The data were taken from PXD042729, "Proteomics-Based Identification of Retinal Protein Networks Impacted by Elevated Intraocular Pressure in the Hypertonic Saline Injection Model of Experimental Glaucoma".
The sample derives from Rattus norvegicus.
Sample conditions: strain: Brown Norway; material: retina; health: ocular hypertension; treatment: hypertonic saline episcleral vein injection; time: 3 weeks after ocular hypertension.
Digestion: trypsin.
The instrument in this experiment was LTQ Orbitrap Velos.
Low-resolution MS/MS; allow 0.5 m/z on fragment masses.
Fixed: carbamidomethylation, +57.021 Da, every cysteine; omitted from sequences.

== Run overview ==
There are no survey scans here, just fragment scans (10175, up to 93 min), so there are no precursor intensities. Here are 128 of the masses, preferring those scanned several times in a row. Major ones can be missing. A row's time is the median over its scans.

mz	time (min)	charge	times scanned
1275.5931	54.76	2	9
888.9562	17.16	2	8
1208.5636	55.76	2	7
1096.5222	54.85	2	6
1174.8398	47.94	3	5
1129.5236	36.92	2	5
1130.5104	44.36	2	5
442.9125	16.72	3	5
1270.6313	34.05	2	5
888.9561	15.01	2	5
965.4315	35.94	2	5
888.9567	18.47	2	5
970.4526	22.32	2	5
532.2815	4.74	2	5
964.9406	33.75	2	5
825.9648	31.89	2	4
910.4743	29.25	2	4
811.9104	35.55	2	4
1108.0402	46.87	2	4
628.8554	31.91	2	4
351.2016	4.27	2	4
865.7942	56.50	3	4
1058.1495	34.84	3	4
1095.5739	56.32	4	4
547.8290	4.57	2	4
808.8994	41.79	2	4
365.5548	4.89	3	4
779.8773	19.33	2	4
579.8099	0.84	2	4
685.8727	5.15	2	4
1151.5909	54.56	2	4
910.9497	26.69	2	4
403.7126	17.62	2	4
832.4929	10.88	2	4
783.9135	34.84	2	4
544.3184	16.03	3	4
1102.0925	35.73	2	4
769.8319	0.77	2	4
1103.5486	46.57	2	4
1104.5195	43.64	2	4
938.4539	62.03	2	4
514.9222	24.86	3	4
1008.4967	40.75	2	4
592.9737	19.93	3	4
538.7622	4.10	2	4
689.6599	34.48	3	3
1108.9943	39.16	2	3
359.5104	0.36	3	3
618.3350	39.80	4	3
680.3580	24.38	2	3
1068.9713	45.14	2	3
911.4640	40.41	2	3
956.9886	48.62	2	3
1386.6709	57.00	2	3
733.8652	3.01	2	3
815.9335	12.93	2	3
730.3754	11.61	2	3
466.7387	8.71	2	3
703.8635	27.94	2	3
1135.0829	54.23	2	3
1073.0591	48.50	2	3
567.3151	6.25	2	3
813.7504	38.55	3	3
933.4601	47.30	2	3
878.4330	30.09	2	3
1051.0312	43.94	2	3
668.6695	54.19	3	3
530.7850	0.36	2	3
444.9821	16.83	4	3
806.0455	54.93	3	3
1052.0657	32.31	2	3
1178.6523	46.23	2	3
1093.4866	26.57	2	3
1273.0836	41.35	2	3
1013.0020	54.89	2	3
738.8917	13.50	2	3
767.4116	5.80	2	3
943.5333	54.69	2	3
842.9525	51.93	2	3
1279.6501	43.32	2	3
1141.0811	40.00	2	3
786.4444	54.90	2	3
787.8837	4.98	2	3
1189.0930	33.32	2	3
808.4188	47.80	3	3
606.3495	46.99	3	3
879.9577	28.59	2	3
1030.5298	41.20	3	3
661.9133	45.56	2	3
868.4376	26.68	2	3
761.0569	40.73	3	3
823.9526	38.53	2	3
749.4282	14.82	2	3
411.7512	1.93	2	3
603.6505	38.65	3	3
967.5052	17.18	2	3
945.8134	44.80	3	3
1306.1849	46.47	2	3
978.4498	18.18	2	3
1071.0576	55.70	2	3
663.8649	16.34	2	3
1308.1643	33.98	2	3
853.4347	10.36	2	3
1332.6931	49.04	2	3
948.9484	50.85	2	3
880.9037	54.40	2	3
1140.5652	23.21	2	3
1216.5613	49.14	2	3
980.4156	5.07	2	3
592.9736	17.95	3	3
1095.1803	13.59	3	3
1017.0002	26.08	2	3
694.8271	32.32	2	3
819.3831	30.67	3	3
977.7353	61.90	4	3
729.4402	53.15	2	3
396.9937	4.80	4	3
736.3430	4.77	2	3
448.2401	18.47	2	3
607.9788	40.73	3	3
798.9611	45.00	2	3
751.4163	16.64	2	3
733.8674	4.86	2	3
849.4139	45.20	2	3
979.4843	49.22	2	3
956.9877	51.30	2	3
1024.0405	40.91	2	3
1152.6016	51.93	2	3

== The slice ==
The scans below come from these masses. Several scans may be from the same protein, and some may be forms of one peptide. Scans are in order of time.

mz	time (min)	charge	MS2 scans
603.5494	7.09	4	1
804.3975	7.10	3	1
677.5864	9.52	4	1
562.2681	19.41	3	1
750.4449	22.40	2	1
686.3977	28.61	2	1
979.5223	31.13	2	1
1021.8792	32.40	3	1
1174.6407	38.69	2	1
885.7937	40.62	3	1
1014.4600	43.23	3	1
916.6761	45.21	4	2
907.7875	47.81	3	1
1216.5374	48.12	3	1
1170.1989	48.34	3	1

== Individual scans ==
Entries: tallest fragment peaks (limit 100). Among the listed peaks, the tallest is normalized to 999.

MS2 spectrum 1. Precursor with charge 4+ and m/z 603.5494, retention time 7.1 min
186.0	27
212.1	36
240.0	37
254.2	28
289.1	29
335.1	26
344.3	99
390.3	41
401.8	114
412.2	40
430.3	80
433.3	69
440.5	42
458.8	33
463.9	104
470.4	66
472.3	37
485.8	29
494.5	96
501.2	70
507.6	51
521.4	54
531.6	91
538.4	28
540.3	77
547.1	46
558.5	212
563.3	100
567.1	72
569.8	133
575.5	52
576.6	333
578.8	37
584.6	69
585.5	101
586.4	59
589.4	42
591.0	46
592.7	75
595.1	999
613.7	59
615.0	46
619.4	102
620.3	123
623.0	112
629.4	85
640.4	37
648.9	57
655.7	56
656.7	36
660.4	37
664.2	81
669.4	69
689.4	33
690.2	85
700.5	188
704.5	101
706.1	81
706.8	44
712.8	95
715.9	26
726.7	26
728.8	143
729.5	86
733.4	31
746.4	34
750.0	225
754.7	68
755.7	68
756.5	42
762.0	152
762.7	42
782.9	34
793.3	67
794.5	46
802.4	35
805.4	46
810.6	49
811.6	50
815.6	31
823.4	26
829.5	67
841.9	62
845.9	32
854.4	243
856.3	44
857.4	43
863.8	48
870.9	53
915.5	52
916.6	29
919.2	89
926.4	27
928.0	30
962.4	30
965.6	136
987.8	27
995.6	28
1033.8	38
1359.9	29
Ranking:
1. QGKLEEAAKPDEQGQDEGKPEK [0.99]
Fragment ions: 501.2: y4, 344.3: y6^2+ +EG, 802.4: y7 +D, 401.8: y7^2+, 623.0: y11^2+, 728.8: y13^2+ +PD, 576.6: y16^3+ +AAK, 619.4: y17^3+ +E, 762.0: y21^3+, 186.0: b2 +QG, 648.9: b12^2+, 805.4: b15^2+ +QGQ, 540.3: y5-H2O, 669.4: y6-H2O, 558.5: y5 or y10^2+, 712.8: b13^2+ or b20^3+, 854.4: b16-NH3^2+ or b16-H2O^2+

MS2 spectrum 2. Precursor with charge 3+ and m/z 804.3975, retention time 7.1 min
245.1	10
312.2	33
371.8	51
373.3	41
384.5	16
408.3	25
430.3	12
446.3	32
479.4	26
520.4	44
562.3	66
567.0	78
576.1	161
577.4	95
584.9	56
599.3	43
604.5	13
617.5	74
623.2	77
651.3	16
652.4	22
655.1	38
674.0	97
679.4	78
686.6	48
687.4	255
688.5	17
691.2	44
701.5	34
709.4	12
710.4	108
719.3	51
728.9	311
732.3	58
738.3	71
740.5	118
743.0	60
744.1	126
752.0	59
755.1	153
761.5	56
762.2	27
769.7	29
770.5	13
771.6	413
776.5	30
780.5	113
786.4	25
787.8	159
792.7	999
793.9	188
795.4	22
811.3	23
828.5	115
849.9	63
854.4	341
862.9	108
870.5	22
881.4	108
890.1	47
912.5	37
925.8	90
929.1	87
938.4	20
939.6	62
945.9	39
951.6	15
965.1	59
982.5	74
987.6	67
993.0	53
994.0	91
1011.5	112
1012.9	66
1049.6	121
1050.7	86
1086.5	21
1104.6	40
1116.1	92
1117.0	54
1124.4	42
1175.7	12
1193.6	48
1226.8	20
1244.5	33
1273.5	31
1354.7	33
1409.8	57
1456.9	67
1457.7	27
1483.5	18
Ranking:
1. QGKLEEAAKPDEQGQDEGKPEK [0.90]
Fragment ions: 373.3: y3 +PEK, 687.4: y6 +EGK, 987.6: y9 +GQD, 1244.5: y11 +EQ, 728.9: y13^2+ +PD, 792.7: y14^2+ +K, 828.5: y15^2+ +A, 993.0: y18^2+ +EEA, 1049.6: y19^2+ +L, 862.9: b16^2+, 912.5: y8-H2O, 738.3: b7-H2O, 854.4: b16-H2O^2+ or b16-NH3^2+, 1011.5: b19-NH3^2+ or b19-H2O^2+, 688.5: y6 isotope

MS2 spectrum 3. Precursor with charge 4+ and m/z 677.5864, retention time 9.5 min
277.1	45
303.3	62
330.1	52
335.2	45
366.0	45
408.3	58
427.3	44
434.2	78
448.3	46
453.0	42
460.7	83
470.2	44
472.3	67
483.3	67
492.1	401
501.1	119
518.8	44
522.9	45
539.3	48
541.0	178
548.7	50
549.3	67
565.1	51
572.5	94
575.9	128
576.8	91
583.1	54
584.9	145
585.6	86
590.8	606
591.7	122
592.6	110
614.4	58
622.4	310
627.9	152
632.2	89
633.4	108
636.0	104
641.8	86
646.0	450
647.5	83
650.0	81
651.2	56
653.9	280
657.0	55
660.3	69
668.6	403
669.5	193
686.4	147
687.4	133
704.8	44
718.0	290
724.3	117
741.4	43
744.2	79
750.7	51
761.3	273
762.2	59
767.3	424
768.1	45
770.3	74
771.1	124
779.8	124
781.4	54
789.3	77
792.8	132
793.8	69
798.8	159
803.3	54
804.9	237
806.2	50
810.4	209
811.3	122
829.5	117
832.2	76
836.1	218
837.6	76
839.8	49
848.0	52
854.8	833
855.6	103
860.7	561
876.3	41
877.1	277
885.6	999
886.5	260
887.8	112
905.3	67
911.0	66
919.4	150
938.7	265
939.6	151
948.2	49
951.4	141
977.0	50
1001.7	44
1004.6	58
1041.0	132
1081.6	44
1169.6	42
Ranking:
1. (pyro)-QGKLEEAAKPDEQGQDEGKPEKQGK [0.99]
Fragment ions: 686.4: y6, 501.1: y9^2+ +EGK, 622.4: y11^2+ +QD, 779.8: y14^2+ +EQG, 885.6: y16^2+ +PD, 590.8: y16^3+, 539.3: b5, 668.6: b6 +E, 810.4: b8 +AA, 938.7: b9 +K, 575.9: b11^2+ +PD, 919.4: b17^2+, 632.2: b18^3+ or b12-NH3^2+, 854.8: b16^2+ or b24^3+, 669.5: b6 isotope, 811.3: b8 isotope, 939.6: b9 isotope

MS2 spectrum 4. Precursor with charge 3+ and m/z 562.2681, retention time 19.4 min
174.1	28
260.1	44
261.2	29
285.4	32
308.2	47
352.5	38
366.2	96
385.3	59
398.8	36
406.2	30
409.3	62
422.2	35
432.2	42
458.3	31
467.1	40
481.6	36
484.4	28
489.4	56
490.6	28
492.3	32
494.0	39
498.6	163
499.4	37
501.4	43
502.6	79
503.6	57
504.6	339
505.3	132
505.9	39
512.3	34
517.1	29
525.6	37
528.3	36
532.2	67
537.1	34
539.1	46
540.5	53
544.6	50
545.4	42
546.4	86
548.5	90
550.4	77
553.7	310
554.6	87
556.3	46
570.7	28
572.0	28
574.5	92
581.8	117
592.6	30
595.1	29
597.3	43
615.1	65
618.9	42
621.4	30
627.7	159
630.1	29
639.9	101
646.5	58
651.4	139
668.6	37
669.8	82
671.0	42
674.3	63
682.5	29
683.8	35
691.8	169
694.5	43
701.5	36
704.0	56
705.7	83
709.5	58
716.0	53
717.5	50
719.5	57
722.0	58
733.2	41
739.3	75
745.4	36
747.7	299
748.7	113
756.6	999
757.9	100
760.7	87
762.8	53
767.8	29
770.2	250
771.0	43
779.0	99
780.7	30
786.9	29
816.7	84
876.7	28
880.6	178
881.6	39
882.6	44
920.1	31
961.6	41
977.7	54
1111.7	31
Ranking:
1. (ac)-MEELHGENEGKLEK [0.99]
Fragment ions: 574.5: y5, 627.7: y11^2+, 691.8: y12^2+ +E, 756.6: y13^2+ +E, 504.6: y13^3+, 174.1: b1 +(ac)-M, 432.2: b3 +EE, 739.3: b6 +LHG, 705.7: b12^2+, 770.2: b13^2+ +E, 639.9: b11-H2O^2+

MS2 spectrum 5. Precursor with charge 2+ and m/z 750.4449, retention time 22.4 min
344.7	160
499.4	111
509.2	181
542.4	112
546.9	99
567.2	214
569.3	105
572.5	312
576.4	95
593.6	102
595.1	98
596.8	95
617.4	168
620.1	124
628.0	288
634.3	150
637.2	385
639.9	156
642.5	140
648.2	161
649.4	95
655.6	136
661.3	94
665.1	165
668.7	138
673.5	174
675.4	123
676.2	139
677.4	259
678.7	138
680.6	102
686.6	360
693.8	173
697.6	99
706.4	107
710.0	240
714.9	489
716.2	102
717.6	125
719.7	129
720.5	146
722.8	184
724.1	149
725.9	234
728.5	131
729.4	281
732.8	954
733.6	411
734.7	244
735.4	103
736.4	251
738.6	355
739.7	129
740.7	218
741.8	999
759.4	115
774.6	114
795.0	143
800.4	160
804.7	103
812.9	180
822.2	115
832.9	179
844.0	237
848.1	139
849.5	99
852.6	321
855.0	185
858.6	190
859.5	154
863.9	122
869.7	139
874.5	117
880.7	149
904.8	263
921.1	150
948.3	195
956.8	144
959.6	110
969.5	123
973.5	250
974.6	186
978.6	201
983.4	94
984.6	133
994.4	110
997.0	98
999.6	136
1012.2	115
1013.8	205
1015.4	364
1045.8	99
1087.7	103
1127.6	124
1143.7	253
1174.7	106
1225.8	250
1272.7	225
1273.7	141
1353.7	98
Ranking:
1. NIEGIDKLTQLKK [0.99]
Fragment ions: 617.4: y5, 858.6: y7 +KL, 973.5: y8 +D, 1143.7: y10 +GI, 572.5: y10^2+, 1272.7: y11 +E, 637.2: y11^2+, 984.6: b9, 1225.8: b11 +QL, 1353.7: b12 +K, 509.2: b5-H2O, 499.4: a5 or y4-NH3, 741.8: parent-H2O^2+, 974.6: y8 isotope, 1273.7: y11 isotope

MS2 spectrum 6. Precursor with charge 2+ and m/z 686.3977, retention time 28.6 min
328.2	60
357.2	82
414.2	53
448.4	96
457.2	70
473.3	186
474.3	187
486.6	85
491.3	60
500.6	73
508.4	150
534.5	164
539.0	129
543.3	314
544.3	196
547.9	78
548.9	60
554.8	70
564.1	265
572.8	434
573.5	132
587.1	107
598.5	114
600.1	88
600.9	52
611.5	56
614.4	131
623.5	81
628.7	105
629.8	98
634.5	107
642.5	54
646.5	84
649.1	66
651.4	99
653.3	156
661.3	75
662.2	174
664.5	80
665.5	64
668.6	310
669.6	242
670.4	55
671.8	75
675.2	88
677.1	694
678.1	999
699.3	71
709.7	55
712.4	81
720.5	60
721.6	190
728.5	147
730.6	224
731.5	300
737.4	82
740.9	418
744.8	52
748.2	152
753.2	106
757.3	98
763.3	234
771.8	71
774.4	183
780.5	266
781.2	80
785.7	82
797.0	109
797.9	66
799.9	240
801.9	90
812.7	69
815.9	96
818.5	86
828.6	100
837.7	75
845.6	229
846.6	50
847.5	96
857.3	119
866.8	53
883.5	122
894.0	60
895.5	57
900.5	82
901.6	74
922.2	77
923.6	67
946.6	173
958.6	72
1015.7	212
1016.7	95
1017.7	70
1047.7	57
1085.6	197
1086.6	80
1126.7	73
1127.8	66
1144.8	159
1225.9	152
Relative to scan 5, this peptide measures about 128.09 Da lighter. Shared peaks include scan 5's b11. Shifted by that mass, divided by the ion's charge: scan 5's y7 to 730.6 (y6 here), y8 to 845.6 (y7 here), y10 to 1015.7 (y9 here), y10^2+ to 508.4 (y9^2+ here), y11 to 1144.8 (y10 here).
Ranking:
1. NIEGIDKLTQLK [0.99]
Fragment ions: 730.6: y6, 845.6: y7 +D, 958.6: y8 +I, 1015.7: y9 +G, 508.4: y9^2+, 1144.8: y10 +E, 572.8: y10^2+, 357.2: b3 +NIE, 414.2: b4 +G, 642.5: b6 +ID, 883.5: b8 +KL, 1225.9: b11 +TQL, 828.6: y7-NH3, 1126.7: y10-H2O, 677.1: parent-H2O^2+, 846.6: y7 isotope, 1016.7: y9 isotope

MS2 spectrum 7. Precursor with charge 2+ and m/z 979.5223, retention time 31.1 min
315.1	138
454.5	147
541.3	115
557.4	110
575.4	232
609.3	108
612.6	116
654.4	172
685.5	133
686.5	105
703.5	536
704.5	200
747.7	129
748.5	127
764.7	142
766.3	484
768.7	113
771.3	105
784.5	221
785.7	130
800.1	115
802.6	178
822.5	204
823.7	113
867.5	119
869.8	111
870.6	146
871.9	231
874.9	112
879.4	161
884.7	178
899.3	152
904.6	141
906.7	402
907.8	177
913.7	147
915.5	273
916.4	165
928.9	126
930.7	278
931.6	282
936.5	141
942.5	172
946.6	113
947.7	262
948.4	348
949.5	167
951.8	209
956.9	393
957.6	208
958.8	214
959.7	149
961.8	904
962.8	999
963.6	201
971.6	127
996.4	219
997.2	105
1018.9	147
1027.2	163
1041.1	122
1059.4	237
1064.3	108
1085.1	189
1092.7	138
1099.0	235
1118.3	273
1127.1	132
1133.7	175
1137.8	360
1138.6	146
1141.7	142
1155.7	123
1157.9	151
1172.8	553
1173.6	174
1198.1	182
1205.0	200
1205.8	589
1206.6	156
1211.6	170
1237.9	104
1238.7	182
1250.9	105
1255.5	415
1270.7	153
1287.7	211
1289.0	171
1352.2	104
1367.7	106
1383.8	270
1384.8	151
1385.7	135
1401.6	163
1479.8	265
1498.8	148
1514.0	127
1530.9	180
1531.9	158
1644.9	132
Ranking:
1. NSLLNEDLEKVKNWQK [0.98]
Fragment ions: 575.4: y4, 703.5: y5 +K, 802.6: y6 +V, 930.7: y7 +K, 1172.8: y9 +LE, 1287.7: y10 +D, 1530.9: y12 +NE, 766.3: y12^2+, 822.5: y13^2+ +L, 315.1: b3 +NSL, 1383.8: b12, 906.7: b15^2+ +NWQ, 685.5: y5-H2O, 784.5: y6-H2O, 1155.7: y9-NH3, 1270.7: y10-NH3, 654.4: b6-NH3, 1238.7: b11-NH3, 1479.8: b13-H2O, 704.5: y5 isotope, 785.7: y6-H2O isotope, 1173.6: y9 isotope, 1384.8: b12 isotope, 1531.9: y12 isotope

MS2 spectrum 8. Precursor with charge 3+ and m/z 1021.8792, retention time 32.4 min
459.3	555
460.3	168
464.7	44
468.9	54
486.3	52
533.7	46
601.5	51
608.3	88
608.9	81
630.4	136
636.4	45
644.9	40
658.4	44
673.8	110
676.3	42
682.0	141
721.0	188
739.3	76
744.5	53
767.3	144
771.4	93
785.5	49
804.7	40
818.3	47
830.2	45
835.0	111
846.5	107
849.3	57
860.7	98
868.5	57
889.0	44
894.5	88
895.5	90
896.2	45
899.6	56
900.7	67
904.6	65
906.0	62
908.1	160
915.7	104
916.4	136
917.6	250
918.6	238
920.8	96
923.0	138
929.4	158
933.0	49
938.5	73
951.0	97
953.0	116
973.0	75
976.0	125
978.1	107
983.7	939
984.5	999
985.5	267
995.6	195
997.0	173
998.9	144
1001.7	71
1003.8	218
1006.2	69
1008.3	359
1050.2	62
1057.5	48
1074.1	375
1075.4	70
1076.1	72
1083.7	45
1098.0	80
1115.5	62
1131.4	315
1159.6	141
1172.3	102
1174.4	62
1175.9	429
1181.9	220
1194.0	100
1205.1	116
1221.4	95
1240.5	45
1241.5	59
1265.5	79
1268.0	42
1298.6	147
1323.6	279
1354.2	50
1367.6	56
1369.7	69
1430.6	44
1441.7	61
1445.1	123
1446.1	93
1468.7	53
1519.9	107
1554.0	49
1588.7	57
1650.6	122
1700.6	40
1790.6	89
Ranking:
1. DGMQKRPGTLSPQPLLSPQDPAALSFRR [0.90]
Fragment ions: 917.6: y8, 459.3: y8^2+, 1098.0: y20^2+, 983.7: y27^3+, 486.3: b9^2+, 860.7: b16^2+, 1074.1: b20^2+, 1194.0: b23^2+ +PAA, 1445.1: b27^2+, 899.6: y8-H2O

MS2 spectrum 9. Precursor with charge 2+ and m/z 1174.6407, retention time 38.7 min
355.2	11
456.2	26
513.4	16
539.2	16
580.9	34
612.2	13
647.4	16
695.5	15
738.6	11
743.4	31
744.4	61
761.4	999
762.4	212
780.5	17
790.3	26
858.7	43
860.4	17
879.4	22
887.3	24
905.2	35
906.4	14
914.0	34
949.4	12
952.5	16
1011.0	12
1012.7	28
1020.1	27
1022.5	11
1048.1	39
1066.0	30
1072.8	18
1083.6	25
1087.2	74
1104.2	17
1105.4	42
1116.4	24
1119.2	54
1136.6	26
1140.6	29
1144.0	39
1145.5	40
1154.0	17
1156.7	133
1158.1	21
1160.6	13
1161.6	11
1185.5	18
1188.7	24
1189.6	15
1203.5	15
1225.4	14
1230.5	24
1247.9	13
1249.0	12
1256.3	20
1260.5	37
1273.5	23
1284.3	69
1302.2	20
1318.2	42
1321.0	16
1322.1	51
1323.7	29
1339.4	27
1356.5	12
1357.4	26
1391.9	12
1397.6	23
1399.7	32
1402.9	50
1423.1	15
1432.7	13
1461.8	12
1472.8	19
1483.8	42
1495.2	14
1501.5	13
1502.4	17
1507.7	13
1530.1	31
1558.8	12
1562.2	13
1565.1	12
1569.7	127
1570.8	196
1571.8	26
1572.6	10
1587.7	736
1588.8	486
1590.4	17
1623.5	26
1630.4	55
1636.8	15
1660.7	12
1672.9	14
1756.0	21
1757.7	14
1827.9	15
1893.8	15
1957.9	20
Ranking:
1. RPGTLSPQPLLSPQDPAALSFR [0.90]
Fragment ions: 761.4: y7, 1188.7: y11, 1048.1: y20^2+, 1587.7: b15, 1756.0: b17 +PA, 743.4: y7-H2O, 744.4: y7-NH3, 1083.6: y10-H2O, 1569.7: b15-H2O, 1570.8: b15-NH3, 762.4: y7 isotope, 1189.6: y11 isotope, 1571.8: b15-NH3 isotope, 1588.8: b15 isotope

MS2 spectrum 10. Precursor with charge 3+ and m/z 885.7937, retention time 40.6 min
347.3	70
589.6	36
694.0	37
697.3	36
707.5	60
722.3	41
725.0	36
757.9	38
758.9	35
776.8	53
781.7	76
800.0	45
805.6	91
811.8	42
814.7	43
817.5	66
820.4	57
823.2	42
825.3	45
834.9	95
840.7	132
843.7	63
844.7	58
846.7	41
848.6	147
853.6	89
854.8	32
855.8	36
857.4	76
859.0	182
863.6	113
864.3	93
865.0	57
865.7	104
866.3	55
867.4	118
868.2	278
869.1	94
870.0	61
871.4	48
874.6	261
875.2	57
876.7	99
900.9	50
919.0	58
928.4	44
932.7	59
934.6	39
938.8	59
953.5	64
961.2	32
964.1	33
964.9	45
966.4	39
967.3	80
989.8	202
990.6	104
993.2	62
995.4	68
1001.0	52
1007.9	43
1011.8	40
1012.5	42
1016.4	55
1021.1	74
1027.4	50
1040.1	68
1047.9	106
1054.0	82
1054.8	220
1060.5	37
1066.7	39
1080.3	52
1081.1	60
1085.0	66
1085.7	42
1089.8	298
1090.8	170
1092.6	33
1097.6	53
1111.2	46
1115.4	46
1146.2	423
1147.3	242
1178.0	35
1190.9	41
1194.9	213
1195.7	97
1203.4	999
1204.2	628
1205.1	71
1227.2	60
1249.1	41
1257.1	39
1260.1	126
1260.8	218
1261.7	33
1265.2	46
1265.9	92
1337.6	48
Ranking:
1. HLNLAENSSYIHVYRELEQAIR [0.99]
Fragment ions: 707.5: y11^2+, 989.8: y16^2+, 1054.0: y17^2+ +E, 1089.8: y18^2+ +A, 1146.2: y19^2+ +L, 1203.4: y20^2+ +N, 1260.1: y21^2+ +L, 966.4: b9

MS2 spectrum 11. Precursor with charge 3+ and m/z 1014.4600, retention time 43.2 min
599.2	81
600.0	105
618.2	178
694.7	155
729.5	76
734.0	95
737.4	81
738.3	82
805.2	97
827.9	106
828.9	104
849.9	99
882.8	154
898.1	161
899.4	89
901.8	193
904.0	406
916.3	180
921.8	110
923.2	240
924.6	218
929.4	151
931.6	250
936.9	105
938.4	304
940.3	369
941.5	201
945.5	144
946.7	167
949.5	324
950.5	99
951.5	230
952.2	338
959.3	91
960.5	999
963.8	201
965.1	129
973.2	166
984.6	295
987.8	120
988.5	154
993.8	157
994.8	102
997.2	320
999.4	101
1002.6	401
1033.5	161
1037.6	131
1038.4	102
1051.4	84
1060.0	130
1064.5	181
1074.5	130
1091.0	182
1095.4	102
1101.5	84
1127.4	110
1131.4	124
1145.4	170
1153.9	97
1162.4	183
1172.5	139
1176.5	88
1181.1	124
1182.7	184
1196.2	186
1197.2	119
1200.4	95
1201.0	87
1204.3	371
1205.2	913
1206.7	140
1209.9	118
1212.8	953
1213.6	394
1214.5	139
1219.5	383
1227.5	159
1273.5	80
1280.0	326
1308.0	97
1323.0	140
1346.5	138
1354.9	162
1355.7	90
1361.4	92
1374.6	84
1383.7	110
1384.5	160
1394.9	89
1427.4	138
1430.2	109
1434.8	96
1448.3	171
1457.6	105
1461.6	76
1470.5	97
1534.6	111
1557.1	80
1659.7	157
Ranking:
1. STSGPGMPM(ox)NWPQFEEWNPDLPHTAAK [0.85]
2. STSGPGM(ox)PMNWPQFEEWNPDLPHTAAK [0.05]
The fragments leave the site open.
Fragment ions for the leading candidate: 737.4: y7, 949.5: y9 +PD, 827.9: y14^2+, 940.3: y16^2+ +PQ, 1033.5: y17^2+ +W, 1212.8: y20^2+ +PM(ox)N, 904.0: y23^3+ +PGM, 1383.7: y24^2+ +G, 1427.4: y25^2+ +S, 952.2: y25^3+, 618.2: b7, 1162.4: b11, 1534.6: b14 +PQF, 1095.4: b19^2+, 1209.9: b21^2+ +DL, 1448.3: b26^2+, 1145.4: b11-NH3, 950.5: y9 isotope

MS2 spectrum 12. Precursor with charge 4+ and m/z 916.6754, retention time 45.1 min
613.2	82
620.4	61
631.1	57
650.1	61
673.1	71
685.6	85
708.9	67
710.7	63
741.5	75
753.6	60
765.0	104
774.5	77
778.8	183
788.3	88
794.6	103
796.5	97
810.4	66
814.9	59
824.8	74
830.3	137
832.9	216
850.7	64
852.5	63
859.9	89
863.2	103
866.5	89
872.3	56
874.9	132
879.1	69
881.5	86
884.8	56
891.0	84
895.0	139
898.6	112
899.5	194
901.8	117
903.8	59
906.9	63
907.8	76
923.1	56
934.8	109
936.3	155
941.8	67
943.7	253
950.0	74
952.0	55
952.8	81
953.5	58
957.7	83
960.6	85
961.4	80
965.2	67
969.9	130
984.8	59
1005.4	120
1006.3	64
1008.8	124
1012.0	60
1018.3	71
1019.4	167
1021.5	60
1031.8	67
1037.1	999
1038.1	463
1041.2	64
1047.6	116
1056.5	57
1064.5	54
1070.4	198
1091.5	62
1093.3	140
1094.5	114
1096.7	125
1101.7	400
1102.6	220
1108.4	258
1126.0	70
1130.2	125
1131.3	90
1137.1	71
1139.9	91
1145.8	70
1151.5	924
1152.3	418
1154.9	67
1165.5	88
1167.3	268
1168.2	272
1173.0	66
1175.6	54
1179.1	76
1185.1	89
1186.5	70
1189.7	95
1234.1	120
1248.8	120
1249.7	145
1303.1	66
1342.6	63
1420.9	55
Ranking:
1. VLEDVGKTTPQYMEGMEQVFEQCQQFEEKR [0.90]
Fragment ions: 765.0: y11^2+, 1008.8: y15^2+, 1037.1: y16^2+ +G, 1101.7: y17^2+ +E, 1167.3: y18^2+ +M, 1248.8: y19^2+ +Y, 832.9: y19^3+, 1108.4: y27^3+, 613.2: b6, 741.5: b7 +K, 796.5: b14^2+, 1019.4: b18^2+, 1151.5: y28^3+ or b11-NH3

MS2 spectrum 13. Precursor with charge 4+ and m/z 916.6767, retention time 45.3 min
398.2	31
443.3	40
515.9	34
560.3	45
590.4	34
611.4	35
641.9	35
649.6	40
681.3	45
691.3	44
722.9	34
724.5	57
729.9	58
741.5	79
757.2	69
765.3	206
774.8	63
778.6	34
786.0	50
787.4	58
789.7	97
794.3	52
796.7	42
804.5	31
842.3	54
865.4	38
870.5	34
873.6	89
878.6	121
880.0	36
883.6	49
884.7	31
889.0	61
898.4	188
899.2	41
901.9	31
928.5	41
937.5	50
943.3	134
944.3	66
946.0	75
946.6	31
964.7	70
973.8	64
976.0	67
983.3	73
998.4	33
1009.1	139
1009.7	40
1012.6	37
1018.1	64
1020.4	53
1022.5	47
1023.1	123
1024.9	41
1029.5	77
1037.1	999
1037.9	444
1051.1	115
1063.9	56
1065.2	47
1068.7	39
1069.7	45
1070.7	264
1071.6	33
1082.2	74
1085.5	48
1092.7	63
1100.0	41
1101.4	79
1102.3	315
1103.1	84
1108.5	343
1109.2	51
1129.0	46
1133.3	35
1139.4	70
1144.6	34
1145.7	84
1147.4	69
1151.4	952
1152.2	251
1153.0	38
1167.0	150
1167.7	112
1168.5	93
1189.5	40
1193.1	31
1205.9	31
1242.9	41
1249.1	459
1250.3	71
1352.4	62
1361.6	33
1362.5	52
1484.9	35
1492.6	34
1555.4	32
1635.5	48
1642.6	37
Same precursor as scan 12 and at about the same time. The peaks in common include scan 12's y11^2+, y16^2+, y17^2+, y18^2+ and y27^3+.
Ranking:
1. VLEDVGKTTPQYMEGMEQVFEQCQQFEEKR [0.99]
Fragment ions: 765.3: y11^2+, 878.6: y13^2+ +QV, 1037.1: y16^2+ +GME, 1101.4: y17^2+ +E, 1167.0: y18^2+ +M, 1108.5: y27^3+, 842.3: b8, 1102.3: y27-H2O^3+, 1022.5: b10-H2O, 943.3: b9 or y14^2+, 1151.4: y28^3+ or b11-NH3

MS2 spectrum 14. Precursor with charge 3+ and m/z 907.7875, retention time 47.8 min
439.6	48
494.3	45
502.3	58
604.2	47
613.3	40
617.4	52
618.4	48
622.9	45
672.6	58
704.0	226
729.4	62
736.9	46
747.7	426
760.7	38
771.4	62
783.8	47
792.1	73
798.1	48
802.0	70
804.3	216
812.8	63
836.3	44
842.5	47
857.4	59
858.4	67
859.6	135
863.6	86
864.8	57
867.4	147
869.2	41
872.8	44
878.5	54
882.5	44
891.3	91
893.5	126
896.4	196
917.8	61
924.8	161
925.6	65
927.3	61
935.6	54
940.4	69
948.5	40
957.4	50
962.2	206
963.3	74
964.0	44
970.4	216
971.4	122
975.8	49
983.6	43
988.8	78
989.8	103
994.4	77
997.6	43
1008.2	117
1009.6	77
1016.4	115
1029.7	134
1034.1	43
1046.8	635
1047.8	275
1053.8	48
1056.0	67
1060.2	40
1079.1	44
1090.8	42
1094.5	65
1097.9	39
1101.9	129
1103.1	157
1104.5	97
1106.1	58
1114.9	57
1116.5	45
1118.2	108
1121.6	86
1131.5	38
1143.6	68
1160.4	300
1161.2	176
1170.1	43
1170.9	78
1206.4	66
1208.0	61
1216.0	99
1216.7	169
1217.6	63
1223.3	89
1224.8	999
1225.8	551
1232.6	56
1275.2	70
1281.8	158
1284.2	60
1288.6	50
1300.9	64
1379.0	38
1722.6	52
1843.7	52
Ranking:
1. CIENLDELQSLRELDLYDNQIK [0.99]
Fragment ions: 502.3: y4, 617.4: y5 +D, 893.5: y7 +LY, 1121.6: y9 +LD, 704.0: y11^2+ +RE, 804.3: y13^2+ +SL, 924.8: y15^2+ +LQ, 1046.8: y17^2+ +DE, 1103.1: y18^2+ +L, 1160.4: y19^2+ +N, 1224.8: y20^2+ +E, 1104.5: y9-NH3, 1232.6: y10-H2O, 613.3: b5-NH3, 970.4: b8-NH3, 1101.9: b18-H2O^2+ or b18-NH3^2+, 1216.0: y20-H2O^2+ or y20-NH3^2+, 971.4: b8-NH3 isotope

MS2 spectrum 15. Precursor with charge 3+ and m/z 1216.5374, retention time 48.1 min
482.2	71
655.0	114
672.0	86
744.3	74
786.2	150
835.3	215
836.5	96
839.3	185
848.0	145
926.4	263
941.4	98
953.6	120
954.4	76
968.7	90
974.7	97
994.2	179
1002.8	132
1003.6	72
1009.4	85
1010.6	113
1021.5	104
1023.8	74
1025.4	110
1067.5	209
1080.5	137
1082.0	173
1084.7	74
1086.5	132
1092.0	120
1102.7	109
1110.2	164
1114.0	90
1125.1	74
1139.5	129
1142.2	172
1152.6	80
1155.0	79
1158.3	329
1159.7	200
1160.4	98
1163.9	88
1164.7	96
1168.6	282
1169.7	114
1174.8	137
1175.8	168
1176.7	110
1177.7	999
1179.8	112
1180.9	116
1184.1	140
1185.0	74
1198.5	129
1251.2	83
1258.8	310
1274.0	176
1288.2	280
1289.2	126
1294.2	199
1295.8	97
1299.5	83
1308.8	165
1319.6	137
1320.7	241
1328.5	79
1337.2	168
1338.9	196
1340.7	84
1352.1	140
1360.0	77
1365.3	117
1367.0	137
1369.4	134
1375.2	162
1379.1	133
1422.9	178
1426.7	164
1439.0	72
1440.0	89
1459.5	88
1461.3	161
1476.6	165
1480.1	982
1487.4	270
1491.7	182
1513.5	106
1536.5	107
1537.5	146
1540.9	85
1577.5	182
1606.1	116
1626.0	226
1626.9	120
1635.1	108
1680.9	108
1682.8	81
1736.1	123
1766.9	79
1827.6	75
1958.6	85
Ranking:
1. CSLQAEPGQTPESQGGPAPEMDNLMDM(ox)LANTQGR as its M+1 isotope [0.75]
2. CSLQAEPGQTPESQGGPAPEMDNLM(ox)DMLANTQGR as its M+1 isotope [0.10]
The fragments leave the site open.
Fragment ions for the leading candidate: 1021.5: y9, 926.4: y16^2+, 1010.6: y18^2+ +PA, 1067.5: y20^2+ +GG, 1288.2: y24^2+, 1338.9: y25^2+ +T, 1480.1: y28^2+ +PGQ, 1513.5: b14, 1536.5: b29^2+, 1476.6: y13-H2O, 786.2: b7 or b15^2+

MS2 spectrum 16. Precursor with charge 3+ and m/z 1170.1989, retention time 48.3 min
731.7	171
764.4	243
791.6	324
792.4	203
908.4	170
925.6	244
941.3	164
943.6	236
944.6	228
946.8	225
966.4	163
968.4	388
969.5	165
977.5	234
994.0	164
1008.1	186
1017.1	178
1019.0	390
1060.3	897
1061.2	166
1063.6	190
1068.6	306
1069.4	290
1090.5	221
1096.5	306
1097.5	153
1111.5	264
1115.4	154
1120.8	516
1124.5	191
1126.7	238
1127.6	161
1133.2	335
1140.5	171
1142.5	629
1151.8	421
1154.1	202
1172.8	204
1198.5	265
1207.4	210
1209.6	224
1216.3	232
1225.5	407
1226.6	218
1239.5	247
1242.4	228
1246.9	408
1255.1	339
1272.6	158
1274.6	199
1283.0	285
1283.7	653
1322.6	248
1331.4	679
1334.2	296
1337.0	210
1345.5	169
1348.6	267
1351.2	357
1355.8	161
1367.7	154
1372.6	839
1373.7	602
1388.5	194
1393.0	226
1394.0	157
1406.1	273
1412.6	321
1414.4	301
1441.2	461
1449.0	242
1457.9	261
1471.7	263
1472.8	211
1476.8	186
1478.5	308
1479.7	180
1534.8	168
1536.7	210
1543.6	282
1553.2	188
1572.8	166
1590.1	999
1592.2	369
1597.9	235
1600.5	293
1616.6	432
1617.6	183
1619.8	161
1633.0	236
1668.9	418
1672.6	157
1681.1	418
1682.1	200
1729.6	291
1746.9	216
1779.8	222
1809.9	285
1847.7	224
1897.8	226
Ranking:
1. VLEDVGKTTPQYMEGMEQVFEQCQQFEEK as its M+1 isotope [0.90]
Fragment ions: 968.4: y7, 1096.5: y8 +Q, 1225.5: y9 +E, 1372.6: y10 +F, 1471.7: y11 +V, 1283.0: y20^2+, 1476.8: y24^2+, 1779.8: b16, 1019.0: b18^2+ +EQ, 1068.6: b19^2+ +V, 1142.5: b20^2+ +F, 1414.4: b24^2+, 1478.5: b25^2+ +Q, 1616.6: b27^2+ +FE, 1681.1: b28^2+ +E, 1133.2: b20-H2O^2+, 969.5: y7 isotope, 1097.5: y8 isotope, 1226.6: y9 isotope, 1373.7: y10 isotope, 1472.8: y11 isotope

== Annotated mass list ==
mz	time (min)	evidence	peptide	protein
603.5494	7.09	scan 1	QGKLEEAAKPDEQGQDEGKPEK	Tceal6
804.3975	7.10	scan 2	QGKLEEAAKPDEQGQDEGKPEK	Tceal6
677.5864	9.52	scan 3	(pyro)-QGKLEEAAKPDEQGQDEGKPEKQGK	Tceal6
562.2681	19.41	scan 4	(ac)-MEELHGENEGKLEK	Tceal6
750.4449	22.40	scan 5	NIEGIDKLTQLKK	Ppp1r7
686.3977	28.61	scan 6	NIEGIDKLTQLK	Ppp1r7
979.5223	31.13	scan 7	NSLLNEDLEKVKNWQK	Pacsin1
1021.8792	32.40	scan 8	DGMQKRPGTLSPQPLLSPQDPAALSFRR	Pcp2
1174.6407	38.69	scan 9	RPGTLSPQPLLSPQDPAALSFR	Pcp2
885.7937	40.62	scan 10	HLNLAENSSYIHVYRELEQAIR	Pacsin1
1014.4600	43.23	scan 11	STSGPGMPM(ox)NWPQFEEWNPDLPHTAAK (site uncertain)	Pacsin1
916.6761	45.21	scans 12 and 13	VLEDVGKTTPQYMEGMEQVFEQCQQFEEKR	Pacsin1
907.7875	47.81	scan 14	CIENLDELQSLRELDLYDNQIK	Ppp1r7
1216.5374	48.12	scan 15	CSLQAEPGQTPESQGGPAPEMDNLMDM(ox)LANTQGR as its M+1 isotope (site uncertain)	Pcp2
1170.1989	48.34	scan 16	VLEDVGKTTPQYMEGMEQVFEQCQQFEEK as its M+1 isotope	Pacsin1

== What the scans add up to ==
- Scans 1, 2, 3 and 4: 3 peptides of Transcription elongation factor A like 3 (Tceal6, M0RBL8). These scans cover residues 1-14 and 45-69 of its 199 residues.
- Scans 5, 6 and 14: 3 peptides of Protein phosphatase 1 regulatory subunit 7 (Ppp1r7, Q5HZV9). These scans cover residues 112-133 and 156-168 of its 360 residues.
- Scans 7, 10, 11, 12, 13 and 16: 5 peptides of Protein kinase C and casein kinase substrate in neurons protein 1 (Pacsin1, Q9Z0W5). These scans cover residues 100-115, 209-238, 252-273 and 286-312 of its 441 residues.
- Scans 8, 9 and 15: 3 peptides of Purkinje cell protein 2 (Pcp2, A0A8I5ZW35). These scans cover residues 78-111 and 133-160 of its 171 residues.